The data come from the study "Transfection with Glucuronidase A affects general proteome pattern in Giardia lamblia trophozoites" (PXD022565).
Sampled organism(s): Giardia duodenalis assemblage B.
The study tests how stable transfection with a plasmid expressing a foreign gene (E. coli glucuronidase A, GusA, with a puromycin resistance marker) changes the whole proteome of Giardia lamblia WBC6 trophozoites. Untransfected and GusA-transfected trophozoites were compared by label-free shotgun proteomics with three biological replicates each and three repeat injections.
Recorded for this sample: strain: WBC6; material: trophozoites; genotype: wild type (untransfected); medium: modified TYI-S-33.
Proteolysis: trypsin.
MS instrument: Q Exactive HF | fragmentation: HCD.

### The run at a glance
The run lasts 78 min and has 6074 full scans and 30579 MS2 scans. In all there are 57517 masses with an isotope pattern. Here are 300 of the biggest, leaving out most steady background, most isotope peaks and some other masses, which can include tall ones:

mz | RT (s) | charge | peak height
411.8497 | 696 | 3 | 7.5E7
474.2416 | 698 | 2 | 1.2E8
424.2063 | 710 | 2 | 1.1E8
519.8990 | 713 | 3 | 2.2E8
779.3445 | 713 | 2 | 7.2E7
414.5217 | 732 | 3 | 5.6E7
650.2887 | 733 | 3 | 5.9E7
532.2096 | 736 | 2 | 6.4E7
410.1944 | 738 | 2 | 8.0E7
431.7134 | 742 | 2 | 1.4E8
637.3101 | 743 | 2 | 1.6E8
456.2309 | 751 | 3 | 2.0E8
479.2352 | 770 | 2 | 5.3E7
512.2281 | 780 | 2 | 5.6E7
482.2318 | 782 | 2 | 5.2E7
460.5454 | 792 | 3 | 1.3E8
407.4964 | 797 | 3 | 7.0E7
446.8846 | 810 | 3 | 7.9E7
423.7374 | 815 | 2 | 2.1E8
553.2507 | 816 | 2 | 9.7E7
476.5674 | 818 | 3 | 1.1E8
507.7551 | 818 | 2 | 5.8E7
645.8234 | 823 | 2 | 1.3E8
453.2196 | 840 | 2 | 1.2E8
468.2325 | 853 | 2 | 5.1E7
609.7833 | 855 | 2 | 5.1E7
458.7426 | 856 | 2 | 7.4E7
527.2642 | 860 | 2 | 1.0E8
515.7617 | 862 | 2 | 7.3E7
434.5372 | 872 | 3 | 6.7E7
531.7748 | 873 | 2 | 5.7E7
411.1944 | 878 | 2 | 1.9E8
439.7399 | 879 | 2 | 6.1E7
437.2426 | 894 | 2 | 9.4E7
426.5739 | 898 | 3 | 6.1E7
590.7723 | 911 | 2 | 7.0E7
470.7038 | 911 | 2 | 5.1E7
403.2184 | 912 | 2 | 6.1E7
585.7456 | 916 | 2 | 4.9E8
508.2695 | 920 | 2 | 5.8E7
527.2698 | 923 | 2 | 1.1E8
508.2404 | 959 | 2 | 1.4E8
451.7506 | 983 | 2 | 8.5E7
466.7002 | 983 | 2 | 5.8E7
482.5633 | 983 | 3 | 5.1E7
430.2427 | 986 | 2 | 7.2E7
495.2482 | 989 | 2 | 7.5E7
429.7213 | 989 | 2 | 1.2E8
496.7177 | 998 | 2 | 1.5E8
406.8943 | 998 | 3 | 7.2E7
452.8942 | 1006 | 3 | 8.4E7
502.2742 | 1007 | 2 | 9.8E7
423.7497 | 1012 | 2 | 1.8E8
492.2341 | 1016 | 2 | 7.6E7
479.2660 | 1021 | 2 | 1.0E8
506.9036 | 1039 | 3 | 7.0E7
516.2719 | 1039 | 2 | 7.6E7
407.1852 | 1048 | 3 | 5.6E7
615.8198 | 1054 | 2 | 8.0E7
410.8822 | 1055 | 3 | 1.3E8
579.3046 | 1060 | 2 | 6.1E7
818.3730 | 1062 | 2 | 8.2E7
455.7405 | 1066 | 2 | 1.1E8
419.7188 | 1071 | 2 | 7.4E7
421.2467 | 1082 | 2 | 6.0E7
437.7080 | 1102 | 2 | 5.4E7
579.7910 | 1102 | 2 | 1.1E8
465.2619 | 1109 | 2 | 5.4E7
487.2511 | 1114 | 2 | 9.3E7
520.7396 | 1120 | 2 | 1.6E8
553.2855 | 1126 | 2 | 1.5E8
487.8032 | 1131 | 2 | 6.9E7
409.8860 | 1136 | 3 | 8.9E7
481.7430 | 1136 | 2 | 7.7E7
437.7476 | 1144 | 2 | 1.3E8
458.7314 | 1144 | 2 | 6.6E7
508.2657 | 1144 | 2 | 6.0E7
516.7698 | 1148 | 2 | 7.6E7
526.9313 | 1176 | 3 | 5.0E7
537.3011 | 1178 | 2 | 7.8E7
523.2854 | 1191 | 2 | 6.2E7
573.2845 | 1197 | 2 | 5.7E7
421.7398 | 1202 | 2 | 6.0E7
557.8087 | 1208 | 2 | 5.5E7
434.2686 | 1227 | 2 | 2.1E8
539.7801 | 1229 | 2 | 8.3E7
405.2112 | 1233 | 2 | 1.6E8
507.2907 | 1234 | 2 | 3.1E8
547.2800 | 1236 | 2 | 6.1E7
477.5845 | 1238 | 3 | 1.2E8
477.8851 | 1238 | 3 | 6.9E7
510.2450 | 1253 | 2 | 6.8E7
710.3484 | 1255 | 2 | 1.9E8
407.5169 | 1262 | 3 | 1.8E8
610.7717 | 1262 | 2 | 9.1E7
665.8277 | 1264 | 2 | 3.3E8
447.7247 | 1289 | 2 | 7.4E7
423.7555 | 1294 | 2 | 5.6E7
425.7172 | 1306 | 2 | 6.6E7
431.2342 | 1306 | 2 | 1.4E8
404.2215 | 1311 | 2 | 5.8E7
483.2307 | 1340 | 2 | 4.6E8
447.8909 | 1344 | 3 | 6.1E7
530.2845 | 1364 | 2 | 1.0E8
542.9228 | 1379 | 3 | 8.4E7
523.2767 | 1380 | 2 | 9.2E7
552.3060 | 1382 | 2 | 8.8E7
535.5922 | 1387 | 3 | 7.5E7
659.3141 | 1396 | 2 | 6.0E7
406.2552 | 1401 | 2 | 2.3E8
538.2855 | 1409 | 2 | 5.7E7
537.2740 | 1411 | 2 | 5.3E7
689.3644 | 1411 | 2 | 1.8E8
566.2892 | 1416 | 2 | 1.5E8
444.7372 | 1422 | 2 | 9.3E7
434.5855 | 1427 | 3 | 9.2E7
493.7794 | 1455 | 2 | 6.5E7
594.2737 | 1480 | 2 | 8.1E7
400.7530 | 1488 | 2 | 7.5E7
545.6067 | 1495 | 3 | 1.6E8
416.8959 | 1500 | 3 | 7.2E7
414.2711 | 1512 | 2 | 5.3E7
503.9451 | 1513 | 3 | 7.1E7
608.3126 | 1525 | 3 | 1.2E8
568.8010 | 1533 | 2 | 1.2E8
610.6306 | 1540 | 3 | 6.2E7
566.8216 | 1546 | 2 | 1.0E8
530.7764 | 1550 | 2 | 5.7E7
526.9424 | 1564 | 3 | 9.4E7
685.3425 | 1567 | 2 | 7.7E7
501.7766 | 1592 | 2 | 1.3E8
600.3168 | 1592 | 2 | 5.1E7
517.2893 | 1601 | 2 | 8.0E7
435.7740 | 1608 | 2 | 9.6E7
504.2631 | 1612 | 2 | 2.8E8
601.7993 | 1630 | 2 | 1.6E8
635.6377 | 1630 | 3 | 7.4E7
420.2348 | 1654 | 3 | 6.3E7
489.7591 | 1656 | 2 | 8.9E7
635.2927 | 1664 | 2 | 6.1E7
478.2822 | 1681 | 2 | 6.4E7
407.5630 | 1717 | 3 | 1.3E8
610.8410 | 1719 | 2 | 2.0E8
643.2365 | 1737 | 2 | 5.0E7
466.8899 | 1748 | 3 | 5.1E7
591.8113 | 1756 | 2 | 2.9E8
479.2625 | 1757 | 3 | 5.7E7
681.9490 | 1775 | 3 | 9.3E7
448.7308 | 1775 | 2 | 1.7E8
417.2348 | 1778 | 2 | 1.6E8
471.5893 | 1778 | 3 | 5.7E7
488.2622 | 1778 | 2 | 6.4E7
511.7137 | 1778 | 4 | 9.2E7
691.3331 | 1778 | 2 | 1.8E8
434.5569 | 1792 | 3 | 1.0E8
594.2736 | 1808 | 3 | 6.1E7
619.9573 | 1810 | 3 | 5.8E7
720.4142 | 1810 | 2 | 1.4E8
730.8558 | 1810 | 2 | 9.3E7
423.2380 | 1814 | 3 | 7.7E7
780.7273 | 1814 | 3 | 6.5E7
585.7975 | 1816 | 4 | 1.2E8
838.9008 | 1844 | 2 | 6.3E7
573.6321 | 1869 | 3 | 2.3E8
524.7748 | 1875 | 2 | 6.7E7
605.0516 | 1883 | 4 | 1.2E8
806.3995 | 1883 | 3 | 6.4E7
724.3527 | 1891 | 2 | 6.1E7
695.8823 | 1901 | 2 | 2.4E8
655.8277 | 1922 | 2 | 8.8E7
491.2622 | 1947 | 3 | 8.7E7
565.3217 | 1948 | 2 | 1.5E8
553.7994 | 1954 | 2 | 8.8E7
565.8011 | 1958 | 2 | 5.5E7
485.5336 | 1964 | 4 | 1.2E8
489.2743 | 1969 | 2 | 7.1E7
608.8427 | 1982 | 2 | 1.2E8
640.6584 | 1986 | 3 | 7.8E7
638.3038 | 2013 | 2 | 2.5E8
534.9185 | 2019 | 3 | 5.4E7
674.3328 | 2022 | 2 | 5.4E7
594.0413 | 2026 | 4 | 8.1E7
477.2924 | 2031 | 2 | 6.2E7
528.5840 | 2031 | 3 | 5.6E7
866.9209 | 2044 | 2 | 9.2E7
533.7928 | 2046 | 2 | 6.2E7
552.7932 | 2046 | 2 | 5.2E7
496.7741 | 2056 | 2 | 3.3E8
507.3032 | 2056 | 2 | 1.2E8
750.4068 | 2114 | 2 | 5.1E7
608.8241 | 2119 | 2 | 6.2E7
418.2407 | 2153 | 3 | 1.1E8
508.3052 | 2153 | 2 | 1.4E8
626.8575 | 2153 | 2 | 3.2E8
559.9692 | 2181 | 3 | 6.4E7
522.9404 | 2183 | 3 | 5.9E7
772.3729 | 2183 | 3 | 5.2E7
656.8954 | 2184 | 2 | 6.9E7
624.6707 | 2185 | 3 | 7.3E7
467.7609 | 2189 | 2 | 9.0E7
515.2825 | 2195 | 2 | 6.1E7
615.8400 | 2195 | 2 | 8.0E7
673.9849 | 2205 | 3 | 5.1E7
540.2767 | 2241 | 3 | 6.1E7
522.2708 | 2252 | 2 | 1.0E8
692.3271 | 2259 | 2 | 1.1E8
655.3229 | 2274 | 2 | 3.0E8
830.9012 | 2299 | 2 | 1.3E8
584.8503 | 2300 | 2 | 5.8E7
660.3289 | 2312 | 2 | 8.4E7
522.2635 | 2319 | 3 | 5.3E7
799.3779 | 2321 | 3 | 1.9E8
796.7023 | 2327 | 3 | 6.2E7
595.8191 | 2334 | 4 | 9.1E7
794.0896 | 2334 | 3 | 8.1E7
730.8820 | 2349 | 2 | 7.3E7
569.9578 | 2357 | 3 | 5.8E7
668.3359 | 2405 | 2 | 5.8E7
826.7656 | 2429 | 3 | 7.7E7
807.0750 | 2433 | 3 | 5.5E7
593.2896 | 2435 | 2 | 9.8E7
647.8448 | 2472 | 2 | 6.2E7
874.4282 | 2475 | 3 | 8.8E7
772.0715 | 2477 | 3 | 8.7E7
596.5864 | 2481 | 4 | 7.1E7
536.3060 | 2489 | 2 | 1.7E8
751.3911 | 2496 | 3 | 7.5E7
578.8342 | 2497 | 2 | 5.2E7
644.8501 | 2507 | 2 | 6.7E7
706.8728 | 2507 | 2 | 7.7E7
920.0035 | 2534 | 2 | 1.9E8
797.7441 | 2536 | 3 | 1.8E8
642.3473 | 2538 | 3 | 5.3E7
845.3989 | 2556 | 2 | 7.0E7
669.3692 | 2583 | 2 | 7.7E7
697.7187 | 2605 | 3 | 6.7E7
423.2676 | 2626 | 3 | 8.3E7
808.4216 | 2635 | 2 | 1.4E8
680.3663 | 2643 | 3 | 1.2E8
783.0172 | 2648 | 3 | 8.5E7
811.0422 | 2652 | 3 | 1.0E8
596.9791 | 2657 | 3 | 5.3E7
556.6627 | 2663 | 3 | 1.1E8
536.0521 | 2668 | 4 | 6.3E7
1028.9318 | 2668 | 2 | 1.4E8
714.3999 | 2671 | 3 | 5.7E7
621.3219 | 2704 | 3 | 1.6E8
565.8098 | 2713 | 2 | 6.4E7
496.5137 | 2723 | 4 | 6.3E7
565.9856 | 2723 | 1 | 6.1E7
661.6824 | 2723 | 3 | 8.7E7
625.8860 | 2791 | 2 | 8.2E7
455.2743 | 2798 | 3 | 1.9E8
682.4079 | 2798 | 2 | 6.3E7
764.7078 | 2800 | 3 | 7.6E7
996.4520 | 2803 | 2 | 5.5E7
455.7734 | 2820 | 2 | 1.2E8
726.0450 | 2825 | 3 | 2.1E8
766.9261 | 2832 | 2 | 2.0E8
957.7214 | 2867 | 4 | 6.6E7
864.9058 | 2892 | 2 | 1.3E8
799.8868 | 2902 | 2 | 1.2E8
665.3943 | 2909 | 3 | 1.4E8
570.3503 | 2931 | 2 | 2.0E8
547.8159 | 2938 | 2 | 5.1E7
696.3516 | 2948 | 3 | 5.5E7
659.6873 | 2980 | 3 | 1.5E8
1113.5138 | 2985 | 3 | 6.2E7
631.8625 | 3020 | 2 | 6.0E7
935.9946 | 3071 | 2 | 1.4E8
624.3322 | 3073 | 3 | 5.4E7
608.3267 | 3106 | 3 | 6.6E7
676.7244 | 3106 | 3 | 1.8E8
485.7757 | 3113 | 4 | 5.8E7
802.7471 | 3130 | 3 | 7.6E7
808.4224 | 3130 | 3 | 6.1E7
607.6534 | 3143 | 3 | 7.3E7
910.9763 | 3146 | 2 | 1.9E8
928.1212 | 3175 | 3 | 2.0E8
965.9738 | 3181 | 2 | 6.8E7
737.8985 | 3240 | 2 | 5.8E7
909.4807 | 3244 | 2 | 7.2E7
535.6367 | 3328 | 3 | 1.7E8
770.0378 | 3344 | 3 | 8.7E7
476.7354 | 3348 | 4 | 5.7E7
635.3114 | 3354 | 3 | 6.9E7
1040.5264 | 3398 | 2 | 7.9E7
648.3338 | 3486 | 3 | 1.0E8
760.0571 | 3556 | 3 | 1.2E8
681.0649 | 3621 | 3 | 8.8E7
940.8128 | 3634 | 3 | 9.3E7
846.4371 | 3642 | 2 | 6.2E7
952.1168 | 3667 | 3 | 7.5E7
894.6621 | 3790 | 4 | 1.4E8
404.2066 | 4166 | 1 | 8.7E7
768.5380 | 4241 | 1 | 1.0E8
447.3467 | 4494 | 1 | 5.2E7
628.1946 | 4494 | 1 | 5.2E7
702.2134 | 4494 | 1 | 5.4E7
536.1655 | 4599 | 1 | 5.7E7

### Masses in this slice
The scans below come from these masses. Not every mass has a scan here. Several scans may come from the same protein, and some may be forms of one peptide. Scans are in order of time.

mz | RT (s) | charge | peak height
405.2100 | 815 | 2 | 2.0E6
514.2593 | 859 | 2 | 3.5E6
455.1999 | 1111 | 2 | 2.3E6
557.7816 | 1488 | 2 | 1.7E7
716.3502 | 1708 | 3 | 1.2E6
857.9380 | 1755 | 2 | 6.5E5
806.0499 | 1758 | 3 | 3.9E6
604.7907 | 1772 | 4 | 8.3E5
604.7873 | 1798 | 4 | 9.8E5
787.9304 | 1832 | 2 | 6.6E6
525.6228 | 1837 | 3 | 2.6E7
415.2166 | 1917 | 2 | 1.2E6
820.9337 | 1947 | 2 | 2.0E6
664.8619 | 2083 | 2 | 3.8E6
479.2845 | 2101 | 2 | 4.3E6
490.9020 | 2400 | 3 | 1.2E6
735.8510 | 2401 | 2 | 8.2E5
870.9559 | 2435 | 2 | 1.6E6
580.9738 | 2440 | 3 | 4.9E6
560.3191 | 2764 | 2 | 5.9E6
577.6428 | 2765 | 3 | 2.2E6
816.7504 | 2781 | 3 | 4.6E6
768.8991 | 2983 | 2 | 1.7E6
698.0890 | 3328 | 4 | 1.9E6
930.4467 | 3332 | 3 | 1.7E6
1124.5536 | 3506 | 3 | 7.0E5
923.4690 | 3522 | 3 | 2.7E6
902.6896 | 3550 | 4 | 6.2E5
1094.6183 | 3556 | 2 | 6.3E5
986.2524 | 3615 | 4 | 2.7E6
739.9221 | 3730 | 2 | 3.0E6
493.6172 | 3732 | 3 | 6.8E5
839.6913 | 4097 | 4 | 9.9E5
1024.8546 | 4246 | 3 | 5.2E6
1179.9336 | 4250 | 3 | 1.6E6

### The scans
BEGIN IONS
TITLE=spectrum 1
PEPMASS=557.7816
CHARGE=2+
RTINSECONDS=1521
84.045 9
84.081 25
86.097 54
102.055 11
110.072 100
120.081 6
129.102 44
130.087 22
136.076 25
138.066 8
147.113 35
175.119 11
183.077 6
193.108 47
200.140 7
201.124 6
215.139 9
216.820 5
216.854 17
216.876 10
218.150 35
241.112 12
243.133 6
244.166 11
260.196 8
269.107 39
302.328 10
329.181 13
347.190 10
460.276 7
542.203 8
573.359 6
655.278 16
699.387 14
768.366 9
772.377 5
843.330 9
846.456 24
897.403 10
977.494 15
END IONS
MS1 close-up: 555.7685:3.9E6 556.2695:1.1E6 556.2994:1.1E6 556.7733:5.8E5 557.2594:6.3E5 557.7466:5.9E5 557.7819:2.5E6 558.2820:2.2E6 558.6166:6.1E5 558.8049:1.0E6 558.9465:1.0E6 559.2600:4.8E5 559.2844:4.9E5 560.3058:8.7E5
Identified fragments:
84.045,imm E-H2O
84.081,imm K-NH3
86.097,imm L/I
102.055,imm E
110.072,imm H
129.102,y1-H2O
130.087,y1-NH3
147.113,y1
200.140,y2-H2O
201.124,y2-NH3
215.139,internal-LE-CO
218.150,y2
241.112,a2
243.133,internal-LE
269.107,b2
329.181,y3-H2O
347.190,y3
460.276,y4
542.203,b5
573.359,y5
655.278,b6
768.366,b7
846.456,y8
897.403,b8
977.494,y9
Peptide: HMGTDLLEAK
Estimated probability: 0.99

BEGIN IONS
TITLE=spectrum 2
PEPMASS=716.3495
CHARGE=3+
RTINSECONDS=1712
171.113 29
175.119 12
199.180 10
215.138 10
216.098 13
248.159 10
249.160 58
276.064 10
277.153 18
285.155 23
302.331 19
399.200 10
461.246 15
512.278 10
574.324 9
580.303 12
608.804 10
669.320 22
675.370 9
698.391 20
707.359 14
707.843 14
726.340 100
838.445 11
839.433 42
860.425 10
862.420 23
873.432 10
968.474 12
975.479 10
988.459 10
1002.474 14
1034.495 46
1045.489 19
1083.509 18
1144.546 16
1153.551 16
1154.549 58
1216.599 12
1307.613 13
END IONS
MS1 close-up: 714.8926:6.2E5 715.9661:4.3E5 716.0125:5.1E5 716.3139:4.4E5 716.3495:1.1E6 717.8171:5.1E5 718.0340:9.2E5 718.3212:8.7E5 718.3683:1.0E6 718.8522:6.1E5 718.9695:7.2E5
Identified fragments:
171.113,b2
248.159,y2
285.155,internal-IGGG
608.804,y12^2
669.320,y7
726.340,y8
839.433,y9
873.432,b9
988.459,y20^2
1002.474,y10
1045.489,b11
1144.546,b12
1216.599,y12
1307.613,b13
Peptide: AVEGSSDKVGDVYIGGGSGYTK as its M+1 isotope
Estimated probability: 0.90

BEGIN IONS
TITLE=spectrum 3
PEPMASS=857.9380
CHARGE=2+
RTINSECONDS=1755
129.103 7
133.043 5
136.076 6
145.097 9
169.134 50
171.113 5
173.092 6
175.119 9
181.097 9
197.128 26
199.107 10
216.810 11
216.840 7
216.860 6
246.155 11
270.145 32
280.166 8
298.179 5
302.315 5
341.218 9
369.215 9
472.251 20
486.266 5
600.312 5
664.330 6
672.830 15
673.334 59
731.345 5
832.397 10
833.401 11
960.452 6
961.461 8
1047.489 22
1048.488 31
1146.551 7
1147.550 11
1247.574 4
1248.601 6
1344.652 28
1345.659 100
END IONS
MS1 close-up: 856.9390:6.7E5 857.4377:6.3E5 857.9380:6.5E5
Identified fragments:
145.097,a2
173.092,b2
175.119,y1
246.155,y2
270.145,b3
341.218,a4
369.215,b4
472.251,y4
600.312,y5
664.330,y12-NH3^2
672.830,y12^2
673.334,y12^2 M+1
731.345,y6
832.397,y7
833.401,y7 M+1
960.452,y8
961.461,y8 M+1
1047.489,y9
1048.488,y9 M+1
1146.551,y10
1147.550,y10 M+1
1344.652,y12
1345.659,y12 M+1
Peptide: TAPVPTVSQTMQPEAR as its M+2 isotope
Estimated probability: 0.99

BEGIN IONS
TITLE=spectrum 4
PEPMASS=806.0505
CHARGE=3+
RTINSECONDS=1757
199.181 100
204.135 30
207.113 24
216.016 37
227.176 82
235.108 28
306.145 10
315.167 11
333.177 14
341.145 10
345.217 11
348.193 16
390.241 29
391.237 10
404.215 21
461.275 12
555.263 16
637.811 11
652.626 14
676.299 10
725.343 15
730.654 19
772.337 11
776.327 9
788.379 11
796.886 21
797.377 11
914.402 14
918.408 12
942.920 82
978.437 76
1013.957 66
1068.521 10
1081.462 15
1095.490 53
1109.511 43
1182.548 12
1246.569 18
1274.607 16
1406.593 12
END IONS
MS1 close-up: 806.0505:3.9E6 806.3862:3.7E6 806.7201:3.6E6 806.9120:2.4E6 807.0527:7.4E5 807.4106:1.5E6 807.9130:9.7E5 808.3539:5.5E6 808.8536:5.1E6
Identified fragments:
199.181,a2
204.135,y2
207.113,internal-YA-CO
227.176,b2
235.108,internal-YA
306.145,internal-YAA
315.167,y3-H2O
333.177,y3
348.193,internal-LYA
390.241,b3
404.215,y4
461.275,b4
555.263,y11^2
725.343,y7
772.337,y14^2
914.402,y17^2
942.920,y18^2
978.437,y19^2
1013.957,y20^2
1095.490,y21^2
1109.511,y11
1246.569,y12
1406.593,y13
Peptide: LLYAAGGNLHC(cam)HPSAESSFAEGK
Estimated probability: 0.99

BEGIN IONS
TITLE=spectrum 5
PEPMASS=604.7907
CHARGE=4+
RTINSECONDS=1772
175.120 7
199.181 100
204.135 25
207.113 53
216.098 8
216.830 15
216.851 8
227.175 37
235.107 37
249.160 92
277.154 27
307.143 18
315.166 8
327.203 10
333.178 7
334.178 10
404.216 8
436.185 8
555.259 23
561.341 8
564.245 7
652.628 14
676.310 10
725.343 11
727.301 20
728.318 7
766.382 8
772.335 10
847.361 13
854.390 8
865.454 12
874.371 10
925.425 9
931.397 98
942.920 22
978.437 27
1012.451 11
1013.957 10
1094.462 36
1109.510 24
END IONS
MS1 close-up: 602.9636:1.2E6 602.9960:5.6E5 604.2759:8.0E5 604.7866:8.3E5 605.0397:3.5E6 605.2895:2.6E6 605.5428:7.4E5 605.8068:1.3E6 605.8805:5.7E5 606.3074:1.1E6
Same neutral mass as scan 4, at another charge and at about the same time. Recurring here: that scan's y4, y7, y11, y11^2, y14^2, y18^2, y19^2 and y20^2.
Identified fragments:
199.181,a2
204.135,y2
207.113,internal-YA-CO
227.175,b2
235.107,internal-YA
249.160,internal-LY-CO
277.154,internal-LY
315.166,y3-H2O
333.178,y3
404.216,y4
555.259,y11^2
652.628,y19^3
676.310,y20^3
725.343,y7
772.335,y14^2
854.390,y8
925.425,y9
942.920,y18^2
978.437,y19^2
1012.451,y10
1013.957,y20^2
1109.510,y11
Peptide: LLYAAGGNLHC(cam)HPSAESSFAEGK
Estimated probability: 0.99

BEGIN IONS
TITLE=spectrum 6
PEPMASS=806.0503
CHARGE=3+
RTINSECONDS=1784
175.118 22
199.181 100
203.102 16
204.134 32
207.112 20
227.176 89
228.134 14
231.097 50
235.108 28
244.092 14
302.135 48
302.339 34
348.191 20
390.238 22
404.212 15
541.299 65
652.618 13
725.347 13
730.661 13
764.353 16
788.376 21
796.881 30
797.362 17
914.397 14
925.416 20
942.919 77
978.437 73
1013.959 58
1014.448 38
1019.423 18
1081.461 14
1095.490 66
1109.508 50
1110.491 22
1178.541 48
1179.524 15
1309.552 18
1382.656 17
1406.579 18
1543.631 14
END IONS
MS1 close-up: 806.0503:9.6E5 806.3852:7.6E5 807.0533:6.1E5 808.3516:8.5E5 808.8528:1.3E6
The same precursor as scan 4 and at about the same time. Recurring here: scan 4's y7, y11, y13, y17^2, y18^2, y19^2, y20^2 and y21^2.
Identified fragments:
199.181,a2
204.134,y2
207.112,internal-YA-CO
227.176,b2
228.134,internal-NL
235.108,internal-YA
348.191,internal-LYA
390.238,b3
404.212,y4
725.347,y7
730.661,y21^3
914.397,y17^2
925.416,y9
942.919,y18^2
978.437,y19^2
1013.959,y20^2
1095.490,y21^2
1109.508,y11
1406.579,y13
1543.631,y14
Peptide: LLYAAGGNLHC(cam)HPSAESSFAEGK
Estimated probability: 0.99

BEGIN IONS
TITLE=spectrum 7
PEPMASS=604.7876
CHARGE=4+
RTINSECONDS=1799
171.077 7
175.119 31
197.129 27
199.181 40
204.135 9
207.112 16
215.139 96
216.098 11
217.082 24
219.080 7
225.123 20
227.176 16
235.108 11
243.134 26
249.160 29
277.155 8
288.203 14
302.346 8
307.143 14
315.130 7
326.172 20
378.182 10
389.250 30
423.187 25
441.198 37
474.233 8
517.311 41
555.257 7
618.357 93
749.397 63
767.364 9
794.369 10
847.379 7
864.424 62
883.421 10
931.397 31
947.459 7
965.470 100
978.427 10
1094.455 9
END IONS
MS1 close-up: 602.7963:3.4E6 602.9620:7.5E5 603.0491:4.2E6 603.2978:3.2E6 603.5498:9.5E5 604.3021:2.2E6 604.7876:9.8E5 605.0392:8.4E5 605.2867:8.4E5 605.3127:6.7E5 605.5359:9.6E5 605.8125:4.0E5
The same neutral mass as scan 6, in a different charge state and at about the same time. Recurring here: scan 6's b2, y2 and y19^2.
Identified fragments:
199.181,a2
204.135,y2
227.176,b2
555.257,y11^2
978.427,y19^2
Peptide: LLYAAGGNLHC(cam)HPSAESSFAEGK
Estimated probability: 0.60

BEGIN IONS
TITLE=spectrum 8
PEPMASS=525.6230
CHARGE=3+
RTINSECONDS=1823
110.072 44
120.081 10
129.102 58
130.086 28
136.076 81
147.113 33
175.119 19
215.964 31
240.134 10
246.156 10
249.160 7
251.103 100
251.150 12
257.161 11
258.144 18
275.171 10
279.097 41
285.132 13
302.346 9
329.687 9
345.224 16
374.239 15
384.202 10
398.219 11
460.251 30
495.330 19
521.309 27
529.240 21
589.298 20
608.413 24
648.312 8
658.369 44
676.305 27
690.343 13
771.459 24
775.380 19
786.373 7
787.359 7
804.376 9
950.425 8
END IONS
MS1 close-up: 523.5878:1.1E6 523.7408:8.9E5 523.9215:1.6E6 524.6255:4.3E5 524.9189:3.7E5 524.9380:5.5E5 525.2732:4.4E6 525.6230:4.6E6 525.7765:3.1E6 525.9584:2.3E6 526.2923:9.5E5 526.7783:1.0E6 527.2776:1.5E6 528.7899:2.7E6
Identified fragments:
136.076,imm Y
175.119,y1
246.156,y2
345.224,y3
460.251,y4
495.330,b5
589.298,y5
608.413,b6
690.343,y6
786.373,y7-H2O
787.359,y7-NH3
804.376,y7
950.425,y8-NH3
Peptide: KGPLVIYNTEDVAR
Estimated probability: 0.99
Probably co-isolated: DYLHFVQK (2+, m/z 525.28): y1 147.113, y2 275.171, b2 279.097, y3 374.239, y4 521.309, b4 529.240, y5 658.369, b5 676.305, b6 775.380

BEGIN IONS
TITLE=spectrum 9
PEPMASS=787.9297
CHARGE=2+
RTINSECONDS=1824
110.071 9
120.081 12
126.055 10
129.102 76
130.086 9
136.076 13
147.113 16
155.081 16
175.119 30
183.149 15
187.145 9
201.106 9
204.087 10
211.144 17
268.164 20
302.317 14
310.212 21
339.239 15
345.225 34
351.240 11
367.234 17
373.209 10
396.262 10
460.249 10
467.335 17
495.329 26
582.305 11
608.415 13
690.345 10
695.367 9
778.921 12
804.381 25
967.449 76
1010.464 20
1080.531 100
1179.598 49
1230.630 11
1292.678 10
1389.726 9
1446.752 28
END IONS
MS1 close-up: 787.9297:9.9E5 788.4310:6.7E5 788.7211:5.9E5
Same neutral mass as scan 8, in a different charge state and at about the same time. The peaks in common include scan 8's b5, b6, y1, y3, y4, y6 and y7.
Identified fragments:
136.076,imm Y
155.081,internal-GP
175.119,y1
183.149,internal-PL-CO
211.144,internal-PL
268.164,internal-GPL
310.212,internal-PLV
345.225,y3
367.234,internal-GPLV
396.262,b4
460.249,y4
467.335,a5
495.329,b5
608.415,b6
690.345,y6
695.367,y12^2
778.921,parent-H2O^2
804.381,y7
967.449,y8
1080.531,y9
1179.598,y10
1230.630,b11
1292.678,y11
1389.726,y12
1446.752,y13
Peptide: KGPLVIYNTEDVAR
Estimated probability: 0.99

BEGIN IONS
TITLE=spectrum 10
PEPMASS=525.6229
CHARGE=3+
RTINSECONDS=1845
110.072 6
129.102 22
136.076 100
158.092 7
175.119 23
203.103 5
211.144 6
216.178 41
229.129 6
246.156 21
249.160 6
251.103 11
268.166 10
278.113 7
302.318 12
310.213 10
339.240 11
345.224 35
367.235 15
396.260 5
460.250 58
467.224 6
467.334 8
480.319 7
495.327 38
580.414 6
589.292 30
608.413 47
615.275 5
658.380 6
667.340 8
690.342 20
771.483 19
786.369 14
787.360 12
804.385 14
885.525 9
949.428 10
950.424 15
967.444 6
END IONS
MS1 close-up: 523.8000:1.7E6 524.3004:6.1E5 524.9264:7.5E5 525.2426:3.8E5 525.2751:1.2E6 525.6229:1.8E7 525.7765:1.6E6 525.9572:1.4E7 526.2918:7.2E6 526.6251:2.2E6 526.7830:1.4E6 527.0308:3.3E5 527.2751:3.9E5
Same precursor as scan 8 and at about the same time. Recurring here: that scan's b6, y1, y2, y3, y4, y5, y6 and y7.
Identified fragments:
136.076,imm Y
158.092,y1-NH3
175.119,y1
211.144,internal-PL
229.129,y2-NH3
246.156,y2
268.166,internal-GPL
278.113,internal-YN
310.213,internal-PLV
345.224,y3
367.235,internal-GPLV
396.260,b4
460.250,y4
467.334,a5
495.327,b5
580.414,a6
589.292,y5
608.413,b6
690.342,y6
771.483,b7
786.369,y7-H2O
787.360,y7-NH3
804.385,y7
885.525,b8
949.428,y8-H2O
950.424,y8-NH3
967.444,y8
Peptide: KGPLVIYNTEDVAR
Estimated probability: 0.99

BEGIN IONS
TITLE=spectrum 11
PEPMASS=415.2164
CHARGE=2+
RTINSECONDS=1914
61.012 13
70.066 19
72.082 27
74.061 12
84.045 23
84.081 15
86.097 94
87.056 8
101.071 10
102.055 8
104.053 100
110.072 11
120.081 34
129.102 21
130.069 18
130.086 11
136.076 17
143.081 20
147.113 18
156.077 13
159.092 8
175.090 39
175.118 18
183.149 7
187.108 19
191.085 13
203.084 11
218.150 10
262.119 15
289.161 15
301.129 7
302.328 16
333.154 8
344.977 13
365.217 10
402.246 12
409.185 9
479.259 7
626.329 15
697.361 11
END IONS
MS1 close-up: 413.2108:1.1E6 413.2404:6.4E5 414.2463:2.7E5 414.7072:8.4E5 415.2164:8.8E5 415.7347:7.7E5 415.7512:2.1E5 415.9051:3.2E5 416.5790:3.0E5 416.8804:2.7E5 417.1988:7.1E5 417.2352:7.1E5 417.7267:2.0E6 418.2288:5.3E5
Identified fragments:
86.097,imm L/I
104.053,imm M
110.072,imm H
156.077,y1
191.085,a2
Peptide: SMLSALAH
Estimated probability: 0.60

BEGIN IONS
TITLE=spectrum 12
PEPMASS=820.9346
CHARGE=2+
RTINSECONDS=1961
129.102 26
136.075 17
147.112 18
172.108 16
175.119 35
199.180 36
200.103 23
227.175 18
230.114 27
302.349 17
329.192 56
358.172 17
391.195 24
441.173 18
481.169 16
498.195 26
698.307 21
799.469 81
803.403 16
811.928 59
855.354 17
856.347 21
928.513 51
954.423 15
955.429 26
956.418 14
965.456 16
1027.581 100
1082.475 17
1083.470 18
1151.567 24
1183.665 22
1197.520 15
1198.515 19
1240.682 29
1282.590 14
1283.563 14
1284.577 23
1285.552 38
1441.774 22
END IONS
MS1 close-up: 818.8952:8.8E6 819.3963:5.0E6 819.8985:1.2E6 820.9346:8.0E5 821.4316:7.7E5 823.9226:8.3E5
Identified fragments:
172.108,a2
175.119,y1
200.103,b2
391.195,y3
441.173,b5-NH3
498.195,b6-NH3
799.469,y7
811.928,parent-H2O^2
928.513,y8
1027.581,y9
1183.665,y11
1240.682,y12
1441.774,y14
Peptide: QASNGGVVEPVLVSER
Estimated probability: 0.99

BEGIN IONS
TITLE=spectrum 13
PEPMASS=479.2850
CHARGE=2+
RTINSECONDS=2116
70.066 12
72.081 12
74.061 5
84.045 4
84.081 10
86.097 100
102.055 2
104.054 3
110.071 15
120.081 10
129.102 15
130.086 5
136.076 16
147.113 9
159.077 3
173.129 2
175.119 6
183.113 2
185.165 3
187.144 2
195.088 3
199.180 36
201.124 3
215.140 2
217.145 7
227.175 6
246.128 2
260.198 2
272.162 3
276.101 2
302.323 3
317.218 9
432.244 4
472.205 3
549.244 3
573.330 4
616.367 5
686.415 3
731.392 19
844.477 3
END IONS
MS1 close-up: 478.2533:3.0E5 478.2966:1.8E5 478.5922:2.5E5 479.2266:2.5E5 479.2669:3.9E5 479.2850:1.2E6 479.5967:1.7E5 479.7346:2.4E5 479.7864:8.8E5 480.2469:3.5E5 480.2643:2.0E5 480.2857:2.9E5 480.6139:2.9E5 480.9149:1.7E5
Identified fragments:
72.081,imm V
84.045,imm E-H2O
84.081,imm K-NH3
86.097,imm L/I
102.055,imm E
129.102,y1-H2O
130.086,y1-NH3
147.113,y1
199.180,a2
227.175,b2
260.198,y2
317.218,y3
616.367,y6
731.392,y7
844.477,y8
Peptide: ILDAEVGLK
Estimated probability: 0.99

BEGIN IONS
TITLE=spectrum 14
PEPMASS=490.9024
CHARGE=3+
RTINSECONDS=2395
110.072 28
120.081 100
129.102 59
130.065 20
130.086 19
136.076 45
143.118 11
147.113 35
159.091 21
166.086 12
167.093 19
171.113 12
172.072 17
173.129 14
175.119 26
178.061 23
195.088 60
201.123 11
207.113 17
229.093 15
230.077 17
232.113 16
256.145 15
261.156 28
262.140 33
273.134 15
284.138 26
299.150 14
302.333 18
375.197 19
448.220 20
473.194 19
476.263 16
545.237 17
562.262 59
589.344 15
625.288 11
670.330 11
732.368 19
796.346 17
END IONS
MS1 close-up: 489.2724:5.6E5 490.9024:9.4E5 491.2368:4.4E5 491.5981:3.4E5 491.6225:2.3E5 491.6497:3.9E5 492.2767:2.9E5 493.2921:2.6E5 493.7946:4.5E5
Identified fragments:
110.072,imm H
120.081,imm F
129.102,y1-H2O
130.086,y1-NH3
143.118,internal-GI-CO
147.113,y1
159.091,imm W
167.093,a2
171.113,internal-GI
172.072,internal-NG
195.088,b2
256.145,internal-PW-CO
262.140,y2
284.138,internal-PW
448.220,y3
545.237,y4-NH3
562.262,y4
625.288,b5
732.368,y6
796.346,b7
Peptide: GHPWFNGINWDK
Estimated probability: 0.99

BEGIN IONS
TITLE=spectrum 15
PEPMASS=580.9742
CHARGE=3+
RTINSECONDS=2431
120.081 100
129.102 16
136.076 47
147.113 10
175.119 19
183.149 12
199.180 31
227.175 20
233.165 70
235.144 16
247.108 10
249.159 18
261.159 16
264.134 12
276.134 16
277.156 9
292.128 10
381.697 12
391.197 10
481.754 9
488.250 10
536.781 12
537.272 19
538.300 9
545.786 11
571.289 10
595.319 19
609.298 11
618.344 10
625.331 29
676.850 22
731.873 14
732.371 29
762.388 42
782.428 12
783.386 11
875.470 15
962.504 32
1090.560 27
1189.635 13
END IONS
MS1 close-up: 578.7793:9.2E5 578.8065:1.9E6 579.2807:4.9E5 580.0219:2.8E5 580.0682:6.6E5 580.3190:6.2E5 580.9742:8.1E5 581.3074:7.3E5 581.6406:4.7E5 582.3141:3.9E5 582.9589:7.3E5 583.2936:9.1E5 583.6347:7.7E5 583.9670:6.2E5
Identified fragments:
120.081,imm F
136.076,imm Y
175.119,y1
233.165,a2
261.159,b2
264.134,internal-QY-CO
276.134,internal-FQ
292.128,internal-QY
381.697,y6^2
391.197,internal-QYV
481.754,y8^2
536.781,y9-H2O^2
537.272,y9-NH3^2
538.300,y4
545.786,y9^2
595.319,y10^2
625.331,y5
676.850,y11^2
731.873,y12-H2O^2
732.371,y12-NH3^2
762.388,y6
875.470,y7
962.504,y8
1090.560,y9
1189.635,y10
Peptide: LFQYVQSLHSYVTR
Estimated probability: 0.99

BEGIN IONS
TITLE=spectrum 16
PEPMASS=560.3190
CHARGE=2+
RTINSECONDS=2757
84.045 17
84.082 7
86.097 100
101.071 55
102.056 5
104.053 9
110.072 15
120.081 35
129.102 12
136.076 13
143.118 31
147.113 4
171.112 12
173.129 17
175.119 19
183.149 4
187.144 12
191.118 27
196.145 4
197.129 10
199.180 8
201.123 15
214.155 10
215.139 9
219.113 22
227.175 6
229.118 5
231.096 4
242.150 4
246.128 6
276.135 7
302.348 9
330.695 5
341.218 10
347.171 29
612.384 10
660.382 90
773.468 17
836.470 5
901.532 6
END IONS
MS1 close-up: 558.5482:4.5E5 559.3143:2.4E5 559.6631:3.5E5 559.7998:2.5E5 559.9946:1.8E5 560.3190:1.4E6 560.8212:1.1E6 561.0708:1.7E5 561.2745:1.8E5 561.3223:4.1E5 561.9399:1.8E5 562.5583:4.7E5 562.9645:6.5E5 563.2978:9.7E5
Identified fragments:
84.045,imm Q-NH3
86.097,imm L/I
101.071,imm Q
120.081,imm F
175.119,y1
191.118,a2
214.155,internal-QI-CO
219.113,b2
242.150,internal-QI
276.135,internal-FQ
330.695,y5^2
347.171,b3
660.382,y5
773.468,y6
901.532,y7
Peptide: AFQIPIQFR
Estimated probability: 0.99
Protein: Vacuolar protein sorting-associated protein 29 (QR46_3517, A0A132NQT9)

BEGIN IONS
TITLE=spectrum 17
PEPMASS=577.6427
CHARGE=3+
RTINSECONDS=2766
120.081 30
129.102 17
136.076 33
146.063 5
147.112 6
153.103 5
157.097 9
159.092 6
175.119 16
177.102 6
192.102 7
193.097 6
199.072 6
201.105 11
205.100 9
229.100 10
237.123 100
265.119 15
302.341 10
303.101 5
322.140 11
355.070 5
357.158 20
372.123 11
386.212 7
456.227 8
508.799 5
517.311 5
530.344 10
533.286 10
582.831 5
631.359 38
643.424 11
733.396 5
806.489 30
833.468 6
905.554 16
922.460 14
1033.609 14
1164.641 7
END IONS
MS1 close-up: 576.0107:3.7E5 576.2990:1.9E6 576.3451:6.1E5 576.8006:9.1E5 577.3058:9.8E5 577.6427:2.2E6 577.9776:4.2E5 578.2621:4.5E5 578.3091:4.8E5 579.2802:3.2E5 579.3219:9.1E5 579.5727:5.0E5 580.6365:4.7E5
Identified fragments:
120.081,imm F
136.076,imm Y
175.119,y1
201.105,internal-PM-CO
229.100,internal-PM
237.123,a2
265.119,b2
322.140,b3
357.158,internal-PMQ
456.227,internal-PMQV
508.799,y8-NH3^2
517.311,y8^2
530.344,y4
582.831,y9^2
631.359,y10^2
643.424,y5
733.396,y12^2
806.489,y6
905.554,y7
1033.609,y8
1164.641,y9
Peptide: TYGFPMQVYLLNKR as its M+1 isotope
Estimated probability: 0.99

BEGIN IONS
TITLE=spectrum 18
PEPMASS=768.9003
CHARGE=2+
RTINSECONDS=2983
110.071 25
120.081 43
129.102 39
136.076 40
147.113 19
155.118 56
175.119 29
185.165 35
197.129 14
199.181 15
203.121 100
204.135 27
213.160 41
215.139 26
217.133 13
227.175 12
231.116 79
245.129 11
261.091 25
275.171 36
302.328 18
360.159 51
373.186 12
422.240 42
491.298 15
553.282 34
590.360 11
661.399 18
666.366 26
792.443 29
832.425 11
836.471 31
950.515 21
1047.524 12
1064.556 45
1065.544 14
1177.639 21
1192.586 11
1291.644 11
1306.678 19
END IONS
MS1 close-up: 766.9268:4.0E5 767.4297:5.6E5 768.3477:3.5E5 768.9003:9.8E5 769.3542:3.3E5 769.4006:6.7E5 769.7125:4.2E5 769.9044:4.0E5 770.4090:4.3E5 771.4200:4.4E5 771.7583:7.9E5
Identified fragments:
120.081,imm F
129.102,y1-H2O
147.113,y1
199.181,internal-LL-CO
203.121,a2
204.135,y2
227.175,internal-LL
231.116,b2
261.091,internal-ME
275.171,y3
360.159,b3
422.240,y4
553.282,y5
666.366,y6
836.471,y8
950.515,y9
1047.524,y10-NH3
1064.556,y10
1177.639,y11
1306.678,y12
Peptide: VMEINNGLLMFAGK
Estimated probability: 0.99

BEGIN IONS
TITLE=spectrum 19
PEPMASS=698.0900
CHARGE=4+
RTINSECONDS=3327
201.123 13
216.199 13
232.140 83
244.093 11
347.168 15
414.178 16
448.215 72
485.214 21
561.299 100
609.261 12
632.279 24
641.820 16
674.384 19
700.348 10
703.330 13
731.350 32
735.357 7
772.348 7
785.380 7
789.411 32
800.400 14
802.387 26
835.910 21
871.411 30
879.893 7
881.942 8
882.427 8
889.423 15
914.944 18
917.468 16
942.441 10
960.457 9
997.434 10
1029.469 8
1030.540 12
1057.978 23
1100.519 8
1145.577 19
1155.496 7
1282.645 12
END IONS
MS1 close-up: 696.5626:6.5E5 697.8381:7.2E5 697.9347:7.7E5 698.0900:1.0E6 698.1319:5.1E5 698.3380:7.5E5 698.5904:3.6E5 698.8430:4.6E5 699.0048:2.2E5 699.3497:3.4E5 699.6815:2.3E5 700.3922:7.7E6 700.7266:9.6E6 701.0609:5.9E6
Identified fragments:
232.140,y2
244.093,internal-QD
347.168,y3
414.178,b3
448.215,y4
485.214,b4
561.299,y5
632.279,b5
641.820,y11^2
674.384,y6
731.350,b6
785.380,y13^2
789.411,y7
802.387,b7
835.910,y14^2
871.411,b8-H2O
879.893,b16^2
889.423,b8
914.944,y16^2
917.468,y8
942.441,b9-H2O
960.457,b9
1029.469,b10-H2O
1057.978,b19^2
1100.519,b11-H2O
1145.577,y10
1282.645,y11
Peptide: FEHAFVASASATTWHDIQDIITDGR as its M+1 isotope
Estimated probability: 0.99

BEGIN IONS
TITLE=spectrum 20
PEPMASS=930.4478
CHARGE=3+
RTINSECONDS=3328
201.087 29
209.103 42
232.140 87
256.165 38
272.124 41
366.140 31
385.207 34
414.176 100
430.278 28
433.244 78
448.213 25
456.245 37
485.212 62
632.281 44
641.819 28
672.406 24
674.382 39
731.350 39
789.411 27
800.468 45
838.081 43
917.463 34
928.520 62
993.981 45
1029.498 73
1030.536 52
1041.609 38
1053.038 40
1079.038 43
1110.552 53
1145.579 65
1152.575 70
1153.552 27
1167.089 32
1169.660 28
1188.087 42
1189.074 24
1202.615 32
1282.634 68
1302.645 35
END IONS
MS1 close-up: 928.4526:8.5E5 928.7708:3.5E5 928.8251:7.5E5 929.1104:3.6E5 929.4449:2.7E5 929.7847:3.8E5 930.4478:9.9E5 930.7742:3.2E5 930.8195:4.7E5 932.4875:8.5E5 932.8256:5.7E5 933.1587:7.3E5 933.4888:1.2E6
Identified fragments:
209.103,internal-HA
232.140,y2
414.176,b3
448.213,y4
485.212,b4
632.281,b5
641.819,y11^2
674.382,y6
731.350,b6
789.411,y7
838.081,y23^3
917.463,y8
993.981,y18^2
1029.498,y19^2
1030.536,y9
1079.038,y20^2
1145.579,y10
1152.575,y21^2
1188.087,y22^2
1282.634,y11
Peptide: FEHAFVASASATTWHDIQDIITDGR as its M+1 isotope
Estimated probability: 0.99

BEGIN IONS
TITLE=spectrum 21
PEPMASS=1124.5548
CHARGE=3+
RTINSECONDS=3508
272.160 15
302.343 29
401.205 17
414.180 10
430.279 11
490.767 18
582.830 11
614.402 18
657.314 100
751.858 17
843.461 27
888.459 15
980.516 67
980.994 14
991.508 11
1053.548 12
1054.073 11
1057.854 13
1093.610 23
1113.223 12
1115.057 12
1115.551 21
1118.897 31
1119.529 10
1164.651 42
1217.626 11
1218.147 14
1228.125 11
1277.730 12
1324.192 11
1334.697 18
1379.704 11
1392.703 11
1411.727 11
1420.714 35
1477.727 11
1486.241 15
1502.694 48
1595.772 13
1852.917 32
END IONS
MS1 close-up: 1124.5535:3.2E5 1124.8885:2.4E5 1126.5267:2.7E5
Identified fragments:
272.160,b3
401.205,b4
430.279,y4
490.767,y9^2
582.830,y11^2
614.402,y6
843.461,y8
980.516,y9
1093.610,y10
1164.651,y11
1334.697,y24^2
1420.714,y26^2
1477.727,y27-NH3^2
1486.241,y27^2
Peptide: SLAEMGDTLNNVETNFQNQTAIHNDAIAALR
Estimated probability: 0.90

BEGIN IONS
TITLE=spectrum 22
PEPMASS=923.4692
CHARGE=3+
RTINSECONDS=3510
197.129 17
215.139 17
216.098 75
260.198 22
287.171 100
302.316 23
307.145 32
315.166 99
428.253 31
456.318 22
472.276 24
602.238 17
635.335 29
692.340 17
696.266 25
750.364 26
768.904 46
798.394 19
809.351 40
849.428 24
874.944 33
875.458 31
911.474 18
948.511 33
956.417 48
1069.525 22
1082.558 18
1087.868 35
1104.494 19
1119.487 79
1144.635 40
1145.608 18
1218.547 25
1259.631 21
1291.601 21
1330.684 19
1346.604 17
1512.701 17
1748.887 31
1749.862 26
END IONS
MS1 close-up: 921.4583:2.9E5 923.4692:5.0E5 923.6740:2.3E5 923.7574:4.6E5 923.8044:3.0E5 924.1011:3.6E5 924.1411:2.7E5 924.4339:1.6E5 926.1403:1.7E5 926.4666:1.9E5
Identified fragments:
260.198,y2
472.276,y4
635.335,y5
750.364,y6
849.428,y7
948.511,y8
1104.494,b10-H2O
1144.635,y10
1145.608,y20-NH3^2
1218.547,b11-NH3
Peptide: DSMKPLDSFTLFQNPVVVDYPDLK
Estimated probability: 0.90
Protein: Putative bromodomain motif protein (QR46_4547, A0A132NN26)

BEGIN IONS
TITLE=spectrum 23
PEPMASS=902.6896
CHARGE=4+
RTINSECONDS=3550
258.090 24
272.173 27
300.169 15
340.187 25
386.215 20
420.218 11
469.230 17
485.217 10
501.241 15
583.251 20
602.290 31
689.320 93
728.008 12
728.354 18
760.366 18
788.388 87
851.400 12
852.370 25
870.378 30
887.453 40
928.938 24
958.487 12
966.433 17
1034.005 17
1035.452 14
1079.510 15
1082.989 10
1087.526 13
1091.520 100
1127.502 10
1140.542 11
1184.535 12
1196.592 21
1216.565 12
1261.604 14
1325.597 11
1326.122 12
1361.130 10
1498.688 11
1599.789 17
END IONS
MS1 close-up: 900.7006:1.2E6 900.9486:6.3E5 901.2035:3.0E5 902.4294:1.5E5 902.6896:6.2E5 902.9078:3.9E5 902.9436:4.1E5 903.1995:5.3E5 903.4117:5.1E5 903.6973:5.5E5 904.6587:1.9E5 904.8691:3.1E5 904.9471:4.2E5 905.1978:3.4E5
Identified fragments:
258.090,internal-PC(cam)
272.173,y2
340.187,internal-PIE
386.215,y3
469.230,internal-PIEE
501.241,y4
583.251,internal-PC(cam)PLD
602.290,y5
689.320,y6
728.008,b18^3
760.366,b19^3
788.388,y7
887.453,y8
928.938,b15^2
958.487,y9
1034.005,b17^2
1082.989,b18-NH3^2
1087.526,y10
1091.520,b18^2
1196.592,b20^2
1216.565,y11
1361.130,b23^2
1599.789,b13
Peptide: C(cam)FFLVHNVFANHLPC(cam)PLDPIEEAVVSTDNPR
Estimated probability: 0.99

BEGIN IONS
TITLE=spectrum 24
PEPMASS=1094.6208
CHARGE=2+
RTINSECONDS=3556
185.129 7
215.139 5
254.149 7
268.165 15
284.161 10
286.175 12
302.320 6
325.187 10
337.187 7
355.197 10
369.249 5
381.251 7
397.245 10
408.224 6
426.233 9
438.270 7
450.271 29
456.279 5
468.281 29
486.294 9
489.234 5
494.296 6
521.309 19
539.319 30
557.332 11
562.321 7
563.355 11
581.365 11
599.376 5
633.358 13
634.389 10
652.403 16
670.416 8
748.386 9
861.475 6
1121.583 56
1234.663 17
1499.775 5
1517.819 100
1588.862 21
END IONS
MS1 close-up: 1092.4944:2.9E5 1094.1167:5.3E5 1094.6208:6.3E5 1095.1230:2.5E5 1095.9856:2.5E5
Identified fragments:
185.129,b2
215.139,internal-LT
268.165,b3-H2O
284.161,internal-PSV
286.175,b3
355.197,internal-APSV
381.251,b4-H2O
397.245,internal-PSVI
468.281,b5-H2O
486.294,b5
489.234,internal-PYLD
494.296,internal-PSVIP
562.321,y5
581.365,b6-H2O
599.376,b6
633.358,y6
652.403,b7-H2O
670.416,b7
748.386,y7
861.475,y8
1121.583,y10
1234.663,y11
1517.819,y14
1588.862,y15
Peptide: ALTLSLAPSVIPYLDASSLQK as its M+1 isotope
Estimated probability: 0.99

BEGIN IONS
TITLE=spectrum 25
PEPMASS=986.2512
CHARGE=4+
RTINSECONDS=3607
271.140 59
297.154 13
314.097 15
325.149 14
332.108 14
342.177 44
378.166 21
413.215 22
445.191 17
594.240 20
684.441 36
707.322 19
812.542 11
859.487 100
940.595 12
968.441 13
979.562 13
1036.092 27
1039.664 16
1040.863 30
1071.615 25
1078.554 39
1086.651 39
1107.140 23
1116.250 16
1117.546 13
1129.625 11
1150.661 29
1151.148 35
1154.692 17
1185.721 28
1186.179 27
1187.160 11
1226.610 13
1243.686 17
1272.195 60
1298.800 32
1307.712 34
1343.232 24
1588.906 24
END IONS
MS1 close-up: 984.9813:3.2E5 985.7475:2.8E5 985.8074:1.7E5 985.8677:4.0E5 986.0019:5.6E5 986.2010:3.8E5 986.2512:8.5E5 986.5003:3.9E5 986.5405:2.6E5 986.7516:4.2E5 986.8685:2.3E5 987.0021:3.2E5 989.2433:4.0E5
Identified fragments:
314.097,internal-DSE-H2O
332.108,internal-DSE
378.166,b3
445.191,internal-DSEI
594.240,b5
707.322,b6
859.487,y9
1040.863,y29^3
1078.554,y30^3
1086.651,y11
1116.250,y31^3
1185.721,y12
1226.610,y34^3
1298.800,y13
Peptide: VYDSEIIC(cam)SGC(cam)GWRPFVGMVDNVLVVKPGSLTGSIK as its M+2 isotope
Estimated probability: 0.45
Next best: VYDSEIIC(cam)SGC(cam)GWRPFVGMVDN(deam)VLVVKPGSLTGSIK as its M+1 isotope 0.40
Deamidation and a 13C precursor both add about 1 Da.
Protein: Vacuolar protein sorting-associated protein 29 (QR46_3517, A0A132NQT9)

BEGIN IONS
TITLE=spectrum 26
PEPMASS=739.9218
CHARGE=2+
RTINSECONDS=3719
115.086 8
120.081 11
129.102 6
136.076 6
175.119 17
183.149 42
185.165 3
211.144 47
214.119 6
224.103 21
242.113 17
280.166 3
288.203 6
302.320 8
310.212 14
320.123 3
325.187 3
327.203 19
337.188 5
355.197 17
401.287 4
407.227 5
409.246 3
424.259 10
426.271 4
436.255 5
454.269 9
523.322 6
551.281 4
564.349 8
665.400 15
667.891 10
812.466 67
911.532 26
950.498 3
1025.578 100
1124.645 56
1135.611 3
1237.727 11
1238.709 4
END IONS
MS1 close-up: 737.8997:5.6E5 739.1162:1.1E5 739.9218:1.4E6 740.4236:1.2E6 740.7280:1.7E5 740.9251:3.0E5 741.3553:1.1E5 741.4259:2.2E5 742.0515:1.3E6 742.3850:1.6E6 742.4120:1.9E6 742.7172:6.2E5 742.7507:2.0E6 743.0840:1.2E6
Identified fragments:
120.081,imm F
136.076,imm Y
175.119,y1
183.149,internal-PL-CO
211.144,internal-PL
214.119,a3
224.103,b3-H2O
242.113,b3
288.203,y2
310.212,internal-PLV
327.203,a4
337.188,b4-H2O
355.197,b4
401.287,y3
424.259,internal-PLVN
426.271,a5
436.255,b5-H2O
454.269,b5
523.322,internal-PLVNV
551.281,b6-NH3
564.349,y4
665.400,y5
667.891,y11^2
812.466,y6
911.532,y7
1025.578,y8
1124.645,y9
1237.727,y10
Peptide: GSPLVNVFTYIIR
Estimated probability: 0.99
Protein: Vacuolar protein sorting-associated protein 29 (QR46_3517, A0A132NQT9)

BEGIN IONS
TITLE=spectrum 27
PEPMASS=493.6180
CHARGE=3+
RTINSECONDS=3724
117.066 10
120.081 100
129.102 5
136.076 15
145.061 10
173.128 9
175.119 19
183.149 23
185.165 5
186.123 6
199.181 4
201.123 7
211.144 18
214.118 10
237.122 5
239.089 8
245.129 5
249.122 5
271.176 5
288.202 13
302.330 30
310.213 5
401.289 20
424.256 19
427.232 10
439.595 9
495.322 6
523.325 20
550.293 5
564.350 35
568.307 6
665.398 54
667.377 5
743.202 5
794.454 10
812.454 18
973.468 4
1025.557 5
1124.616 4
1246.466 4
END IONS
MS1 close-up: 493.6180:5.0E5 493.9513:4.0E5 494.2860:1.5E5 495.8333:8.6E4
Same neutral mass as scan 26, in a different charge state and at about the same time. Recurring here: scan 26's y1, y2, y3, y4 and y5.
Identified fragments:
117.066,a2
120.081,imm F
136.076,imm Y
145.061,b2
175.119,y1
183.149,internal-PL-CO
211.144,internal-PL
214.118,a3
249.122,internal-FT
271.176,y2-NH3
288.202,y2
310.213,internal-PLV
401.289,y3
424.256,internal-PLVN
523.325,internal-PLVNV
550.293,b6-H2O
564.350,y4
568.307,b6
665.398,y5
667.377,b7
794.454,y6-H2O
Peptide: GSPLVNVFTYIIR
Estimated probability: 0.99
Protein: Vacuolar protein sorting-associated protein 29 (QR46_3517, A0A132NQT9)

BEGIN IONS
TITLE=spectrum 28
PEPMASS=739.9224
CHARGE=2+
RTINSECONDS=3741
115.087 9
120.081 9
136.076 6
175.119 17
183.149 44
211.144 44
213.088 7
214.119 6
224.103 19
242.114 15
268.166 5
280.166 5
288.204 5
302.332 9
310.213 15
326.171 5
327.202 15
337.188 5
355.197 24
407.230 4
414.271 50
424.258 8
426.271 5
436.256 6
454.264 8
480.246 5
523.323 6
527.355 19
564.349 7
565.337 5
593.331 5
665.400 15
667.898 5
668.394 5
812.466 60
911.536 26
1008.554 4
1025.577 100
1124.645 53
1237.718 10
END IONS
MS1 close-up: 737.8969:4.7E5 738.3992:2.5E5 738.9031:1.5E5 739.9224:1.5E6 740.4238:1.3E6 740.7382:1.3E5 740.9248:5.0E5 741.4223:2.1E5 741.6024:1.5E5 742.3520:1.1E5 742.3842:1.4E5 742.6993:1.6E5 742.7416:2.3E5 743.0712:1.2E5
Same precursor as scan 26 and at about the same time. Recurring here: scan 26's y4, y5, y6, y7, y8, y9, y10 and y11^2.
Identified fragments:
120.081,imm F
136.076,imm Y
175.119,y1
183.149,internal-PL-CO
211.144,internal-PL
214.119,a3
224.103,b3-H2O
242.114,b3
288.204,y2
310.213,internal-PLV
327.202,a4
337.188,b4-H2O
355.197,b4
424.258,internal-PLVN
426.271,a5
436.256,b5-H2O
454.264,b5
523.323,internal-PLVNV
564.349,y4
665.400,y5
667.898,y11^2
668.394,y11^2 M+1
812.466,y6
911.536,y7
1008.554,y8-NH3
1025.577,y8
1124.645,y9
1237.718,y10
Peptide: GSPLVNVFTYIIR
Estimated probability: 0.99
Protein: Vacuolar protein sorting-associated protein 29 (QR46_3517, A0A132NQT9)

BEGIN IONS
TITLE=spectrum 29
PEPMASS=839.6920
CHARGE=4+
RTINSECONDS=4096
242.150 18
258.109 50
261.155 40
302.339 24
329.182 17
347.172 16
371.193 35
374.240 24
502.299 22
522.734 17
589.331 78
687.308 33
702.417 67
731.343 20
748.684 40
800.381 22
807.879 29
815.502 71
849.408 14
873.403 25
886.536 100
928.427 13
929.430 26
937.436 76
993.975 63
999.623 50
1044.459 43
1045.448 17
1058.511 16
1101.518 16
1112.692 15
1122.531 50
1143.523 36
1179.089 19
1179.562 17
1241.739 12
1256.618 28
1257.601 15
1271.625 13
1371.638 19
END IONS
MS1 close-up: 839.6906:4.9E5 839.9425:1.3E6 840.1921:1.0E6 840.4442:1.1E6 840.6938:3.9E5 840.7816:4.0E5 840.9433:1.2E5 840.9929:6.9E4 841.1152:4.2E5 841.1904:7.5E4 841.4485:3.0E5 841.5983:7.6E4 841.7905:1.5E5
Identified fragments:
242.150,internal-QI
258.109,internal-QE
261.155,y2
329.182,internal-ISQ
371.193,internal-IQE
374.240,y3
502.299,y4
522.734,b10^2
589.331,y5
687.308,b7
702.417,y6
748.684,b20^3
800.381,b8
807.879,b15^2
815.502,y7
873.403,b16^2
886.536,y8
928.427,b17-H2O^2
929.430,b9
937.436,b17^2
993.975,b18^2
999.623,y9
1044.459,b10
1112.692,y10
1122.531,b20^2
1143.523,b11
1179.089,b21^2
1241.739,y11
1256.618,b12
1371.638,b13
Peptide: SRADEGALEDVLDKDMQIQELLAIISQLNK
Estimated probability: 0.99

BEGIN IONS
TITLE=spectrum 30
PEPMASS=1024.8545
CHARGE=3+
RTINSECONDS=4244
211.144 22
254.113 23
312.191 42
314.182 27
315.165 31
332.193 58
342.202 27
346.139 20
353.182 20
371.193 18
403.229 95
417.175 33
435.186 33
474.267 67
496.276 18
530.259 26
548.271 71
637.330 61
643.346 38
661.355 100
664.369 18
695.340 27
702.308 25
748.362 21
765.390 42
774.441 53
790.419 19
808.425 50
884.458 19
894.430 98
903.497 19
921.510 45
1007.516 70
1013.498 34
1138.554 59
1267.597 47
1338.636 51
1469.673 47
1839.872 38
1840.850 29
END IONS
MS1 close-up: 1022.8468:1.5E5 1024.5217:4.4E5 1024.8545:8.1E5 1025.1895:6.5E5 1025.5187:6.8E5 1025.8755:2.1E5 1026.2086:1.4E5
Identified fragments:
211.144,internal-PI
312.191,internal-PIT
314.182,y3-H2O
315.165,y3-NH3
332.193,y3
342.202,b3
353.182,internal-IEQ-H2O
371.193,internal-IEQ
403.229,y4
435.186,internal-DFTA
474.267,y5
496.276,internal-PITPS
637.330,y6
643.346,b6-H2O
661.355,b6
748.362,y7-NH3
765.390,y7
774.441,b7
894.430,y8
903.497,b8-H2O
921.510,b8
1007.516,y9
1138.554,y10
1267.597,y11
1338.636,y12
1469.673,y13
1839.872,y17
Peptide: LIDFTAIFPITPSSVMAEMIEQYAAQGK as its M+1 isotope
Estimated probability: 0.99

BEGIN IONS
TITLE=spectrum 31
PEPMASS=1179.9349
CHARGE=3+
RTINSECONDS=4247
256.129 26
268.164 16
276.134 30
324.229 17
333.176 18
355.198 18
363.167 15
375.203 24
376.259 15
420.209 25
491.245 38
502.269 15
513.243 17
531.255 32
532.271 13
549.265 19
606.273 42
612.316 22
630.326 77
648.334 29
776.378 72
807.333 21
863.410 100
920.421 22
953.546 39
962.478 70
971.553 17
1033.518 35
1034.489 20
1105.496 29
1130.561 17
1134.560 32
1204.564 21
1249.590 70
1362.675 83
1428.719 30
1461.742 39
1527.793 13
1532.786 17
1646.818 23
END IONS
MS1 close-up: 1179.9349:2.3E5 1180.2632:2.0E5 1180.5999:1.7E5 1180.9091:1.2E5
Identified fragments:
276.134,internal-FQ
324.229,internal-PLL
333.176,y3
363.167,internal-FQS
375.203,b3
420.209,y4
491.245,y5
531.255,b5-H2O
549.265,b5
606.273,y6
630.326,b6-H2O
648.334,b6
776.378,y8
863.410,y9
953.546,b9-H2O
962.478,y10
971.553,b9
1033.518,y11
1134.560,y12
1249.590,y13
1362.675,y14
1461.742,y15
1532.786,y16
1646.818,y17
Peptide: VFQSSVPLLPVTAYC(cam)DINAVIDTAVSGLDASDAK as its M+1 isotope
Estimated probability: 0.99

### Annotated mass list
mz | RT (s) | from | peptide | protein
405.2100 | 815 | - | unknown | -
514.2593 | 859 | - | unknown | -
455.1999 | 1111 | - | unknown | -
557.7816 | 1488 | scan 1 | HMGTDLLEAK | -
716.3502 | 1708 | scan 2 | AVEGSSDKVGDVYIGGGSGYTK as its M+1 isotope | -
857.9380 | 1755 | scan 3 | TAPVPTVSQTMQPEAR as its M+2 isotope | -
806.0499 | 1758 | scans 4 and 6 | LLYAAGGNLHC(cam)HPSAESSFAEGK | -
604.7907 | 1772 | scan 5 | LLYAAGGNLHC(cam)HPSAESSFAEGK | -
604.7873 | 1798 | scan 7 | LLYAAGGNLHC(cam)HPSAESSFAEGK (uncertain) | -
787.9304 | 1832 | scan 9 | KGPLVIYNTEDVAR | -
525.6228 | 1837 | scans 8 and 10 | KGPLVIYNTEDVAR | -
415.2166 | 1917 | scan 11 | SMLSALAH (uncertain) | -
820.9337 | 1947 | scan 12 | QASNGGVVEPVLVSER | -
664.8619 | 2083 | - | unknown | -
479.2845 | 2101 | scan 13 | ILDAEVGLK | -
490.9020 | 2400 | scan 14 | GHPWFNGINWDK | -
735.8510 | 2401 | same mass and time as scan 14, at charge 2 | GHPWFNGINWDK | -
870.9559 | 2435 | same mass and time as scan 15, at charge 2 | LFQYVQSLHSYVTR | -
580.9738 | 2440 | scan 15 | LFQYVQSLHSYVTR | -
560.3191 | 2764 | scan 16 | AFQIPIQFR | Vacuolar protein sorting-associated protein 29 (A0A132NQT9)
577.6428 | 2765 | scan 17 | TYGFPMQVYLLNKR as its M+1 isotope | -
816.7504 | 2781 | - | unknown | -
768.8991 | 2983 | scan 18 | VMEINNGLLMFAGK | -
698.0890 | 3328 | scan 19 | FEHAFVASASATTWHDIQDIITDGR as its M+1 isotope | -
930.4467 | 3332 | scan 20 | FEHAFVASASATTWHDIQDIITDGR as its M+1 isotope | -
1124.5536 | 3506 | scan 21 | SLAEMGDTLNNVETNFQNQTAIHNDAIAALR | -
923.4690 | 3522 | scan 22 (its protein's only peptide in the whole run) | DSMKPLDSFTLFQNPVVVDYPDLK | Putative bromodomain motif protein (A0A132NN26) (rests on one peptide)
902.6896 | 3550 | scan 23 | C(cam)FFLVHNVFANHLPC(cam)PLDPIEEAVVSTDNPR | -
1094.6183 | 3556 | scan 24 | ALTLSLAPSVIPYLDASSLQK as its M+1 isotope | -
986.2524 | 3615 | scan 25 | VYDSEIIC(cam)SGC(cam)GWRPFVGMVDNVLVVKPGSLTGSIK as its M+2 isotope (uncertain) | Vacuolar protein sorting-associated protein 29 (A0A132NQT9)
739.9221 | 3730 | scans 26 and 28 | GSPLVNVFTYIIR | Vacuolar protein sorting-associated protein 29 (A0A132NQT9)
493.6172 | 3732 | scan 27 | GSPLVNVFTYIIR | Vacuolar protein sorting-associated protein 29 (A0A132NQT9)
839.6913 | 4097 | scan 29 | SRADEGALEDVLDKDMQIQELLAIISQLNK | -
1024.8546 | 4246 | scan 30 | LIDFTAIFPITPSSVMAEMIEQYAAQGK as its M+1 isotope | -
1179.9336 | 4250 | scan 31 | VFQSSVPLLPVTAYC(cam)DINAVIDTAVSGLDASDAK as its M+1 isotope | -

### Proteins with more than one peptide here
- Scans 16, 25, 26, 27 and 28: 3 peptides of Vacuolar protein sorting-associated protein 29 (QR46_3517, A0A132NQT9). These scans cover residues 18-26, 107-142 and 205-217 of its 507 residues.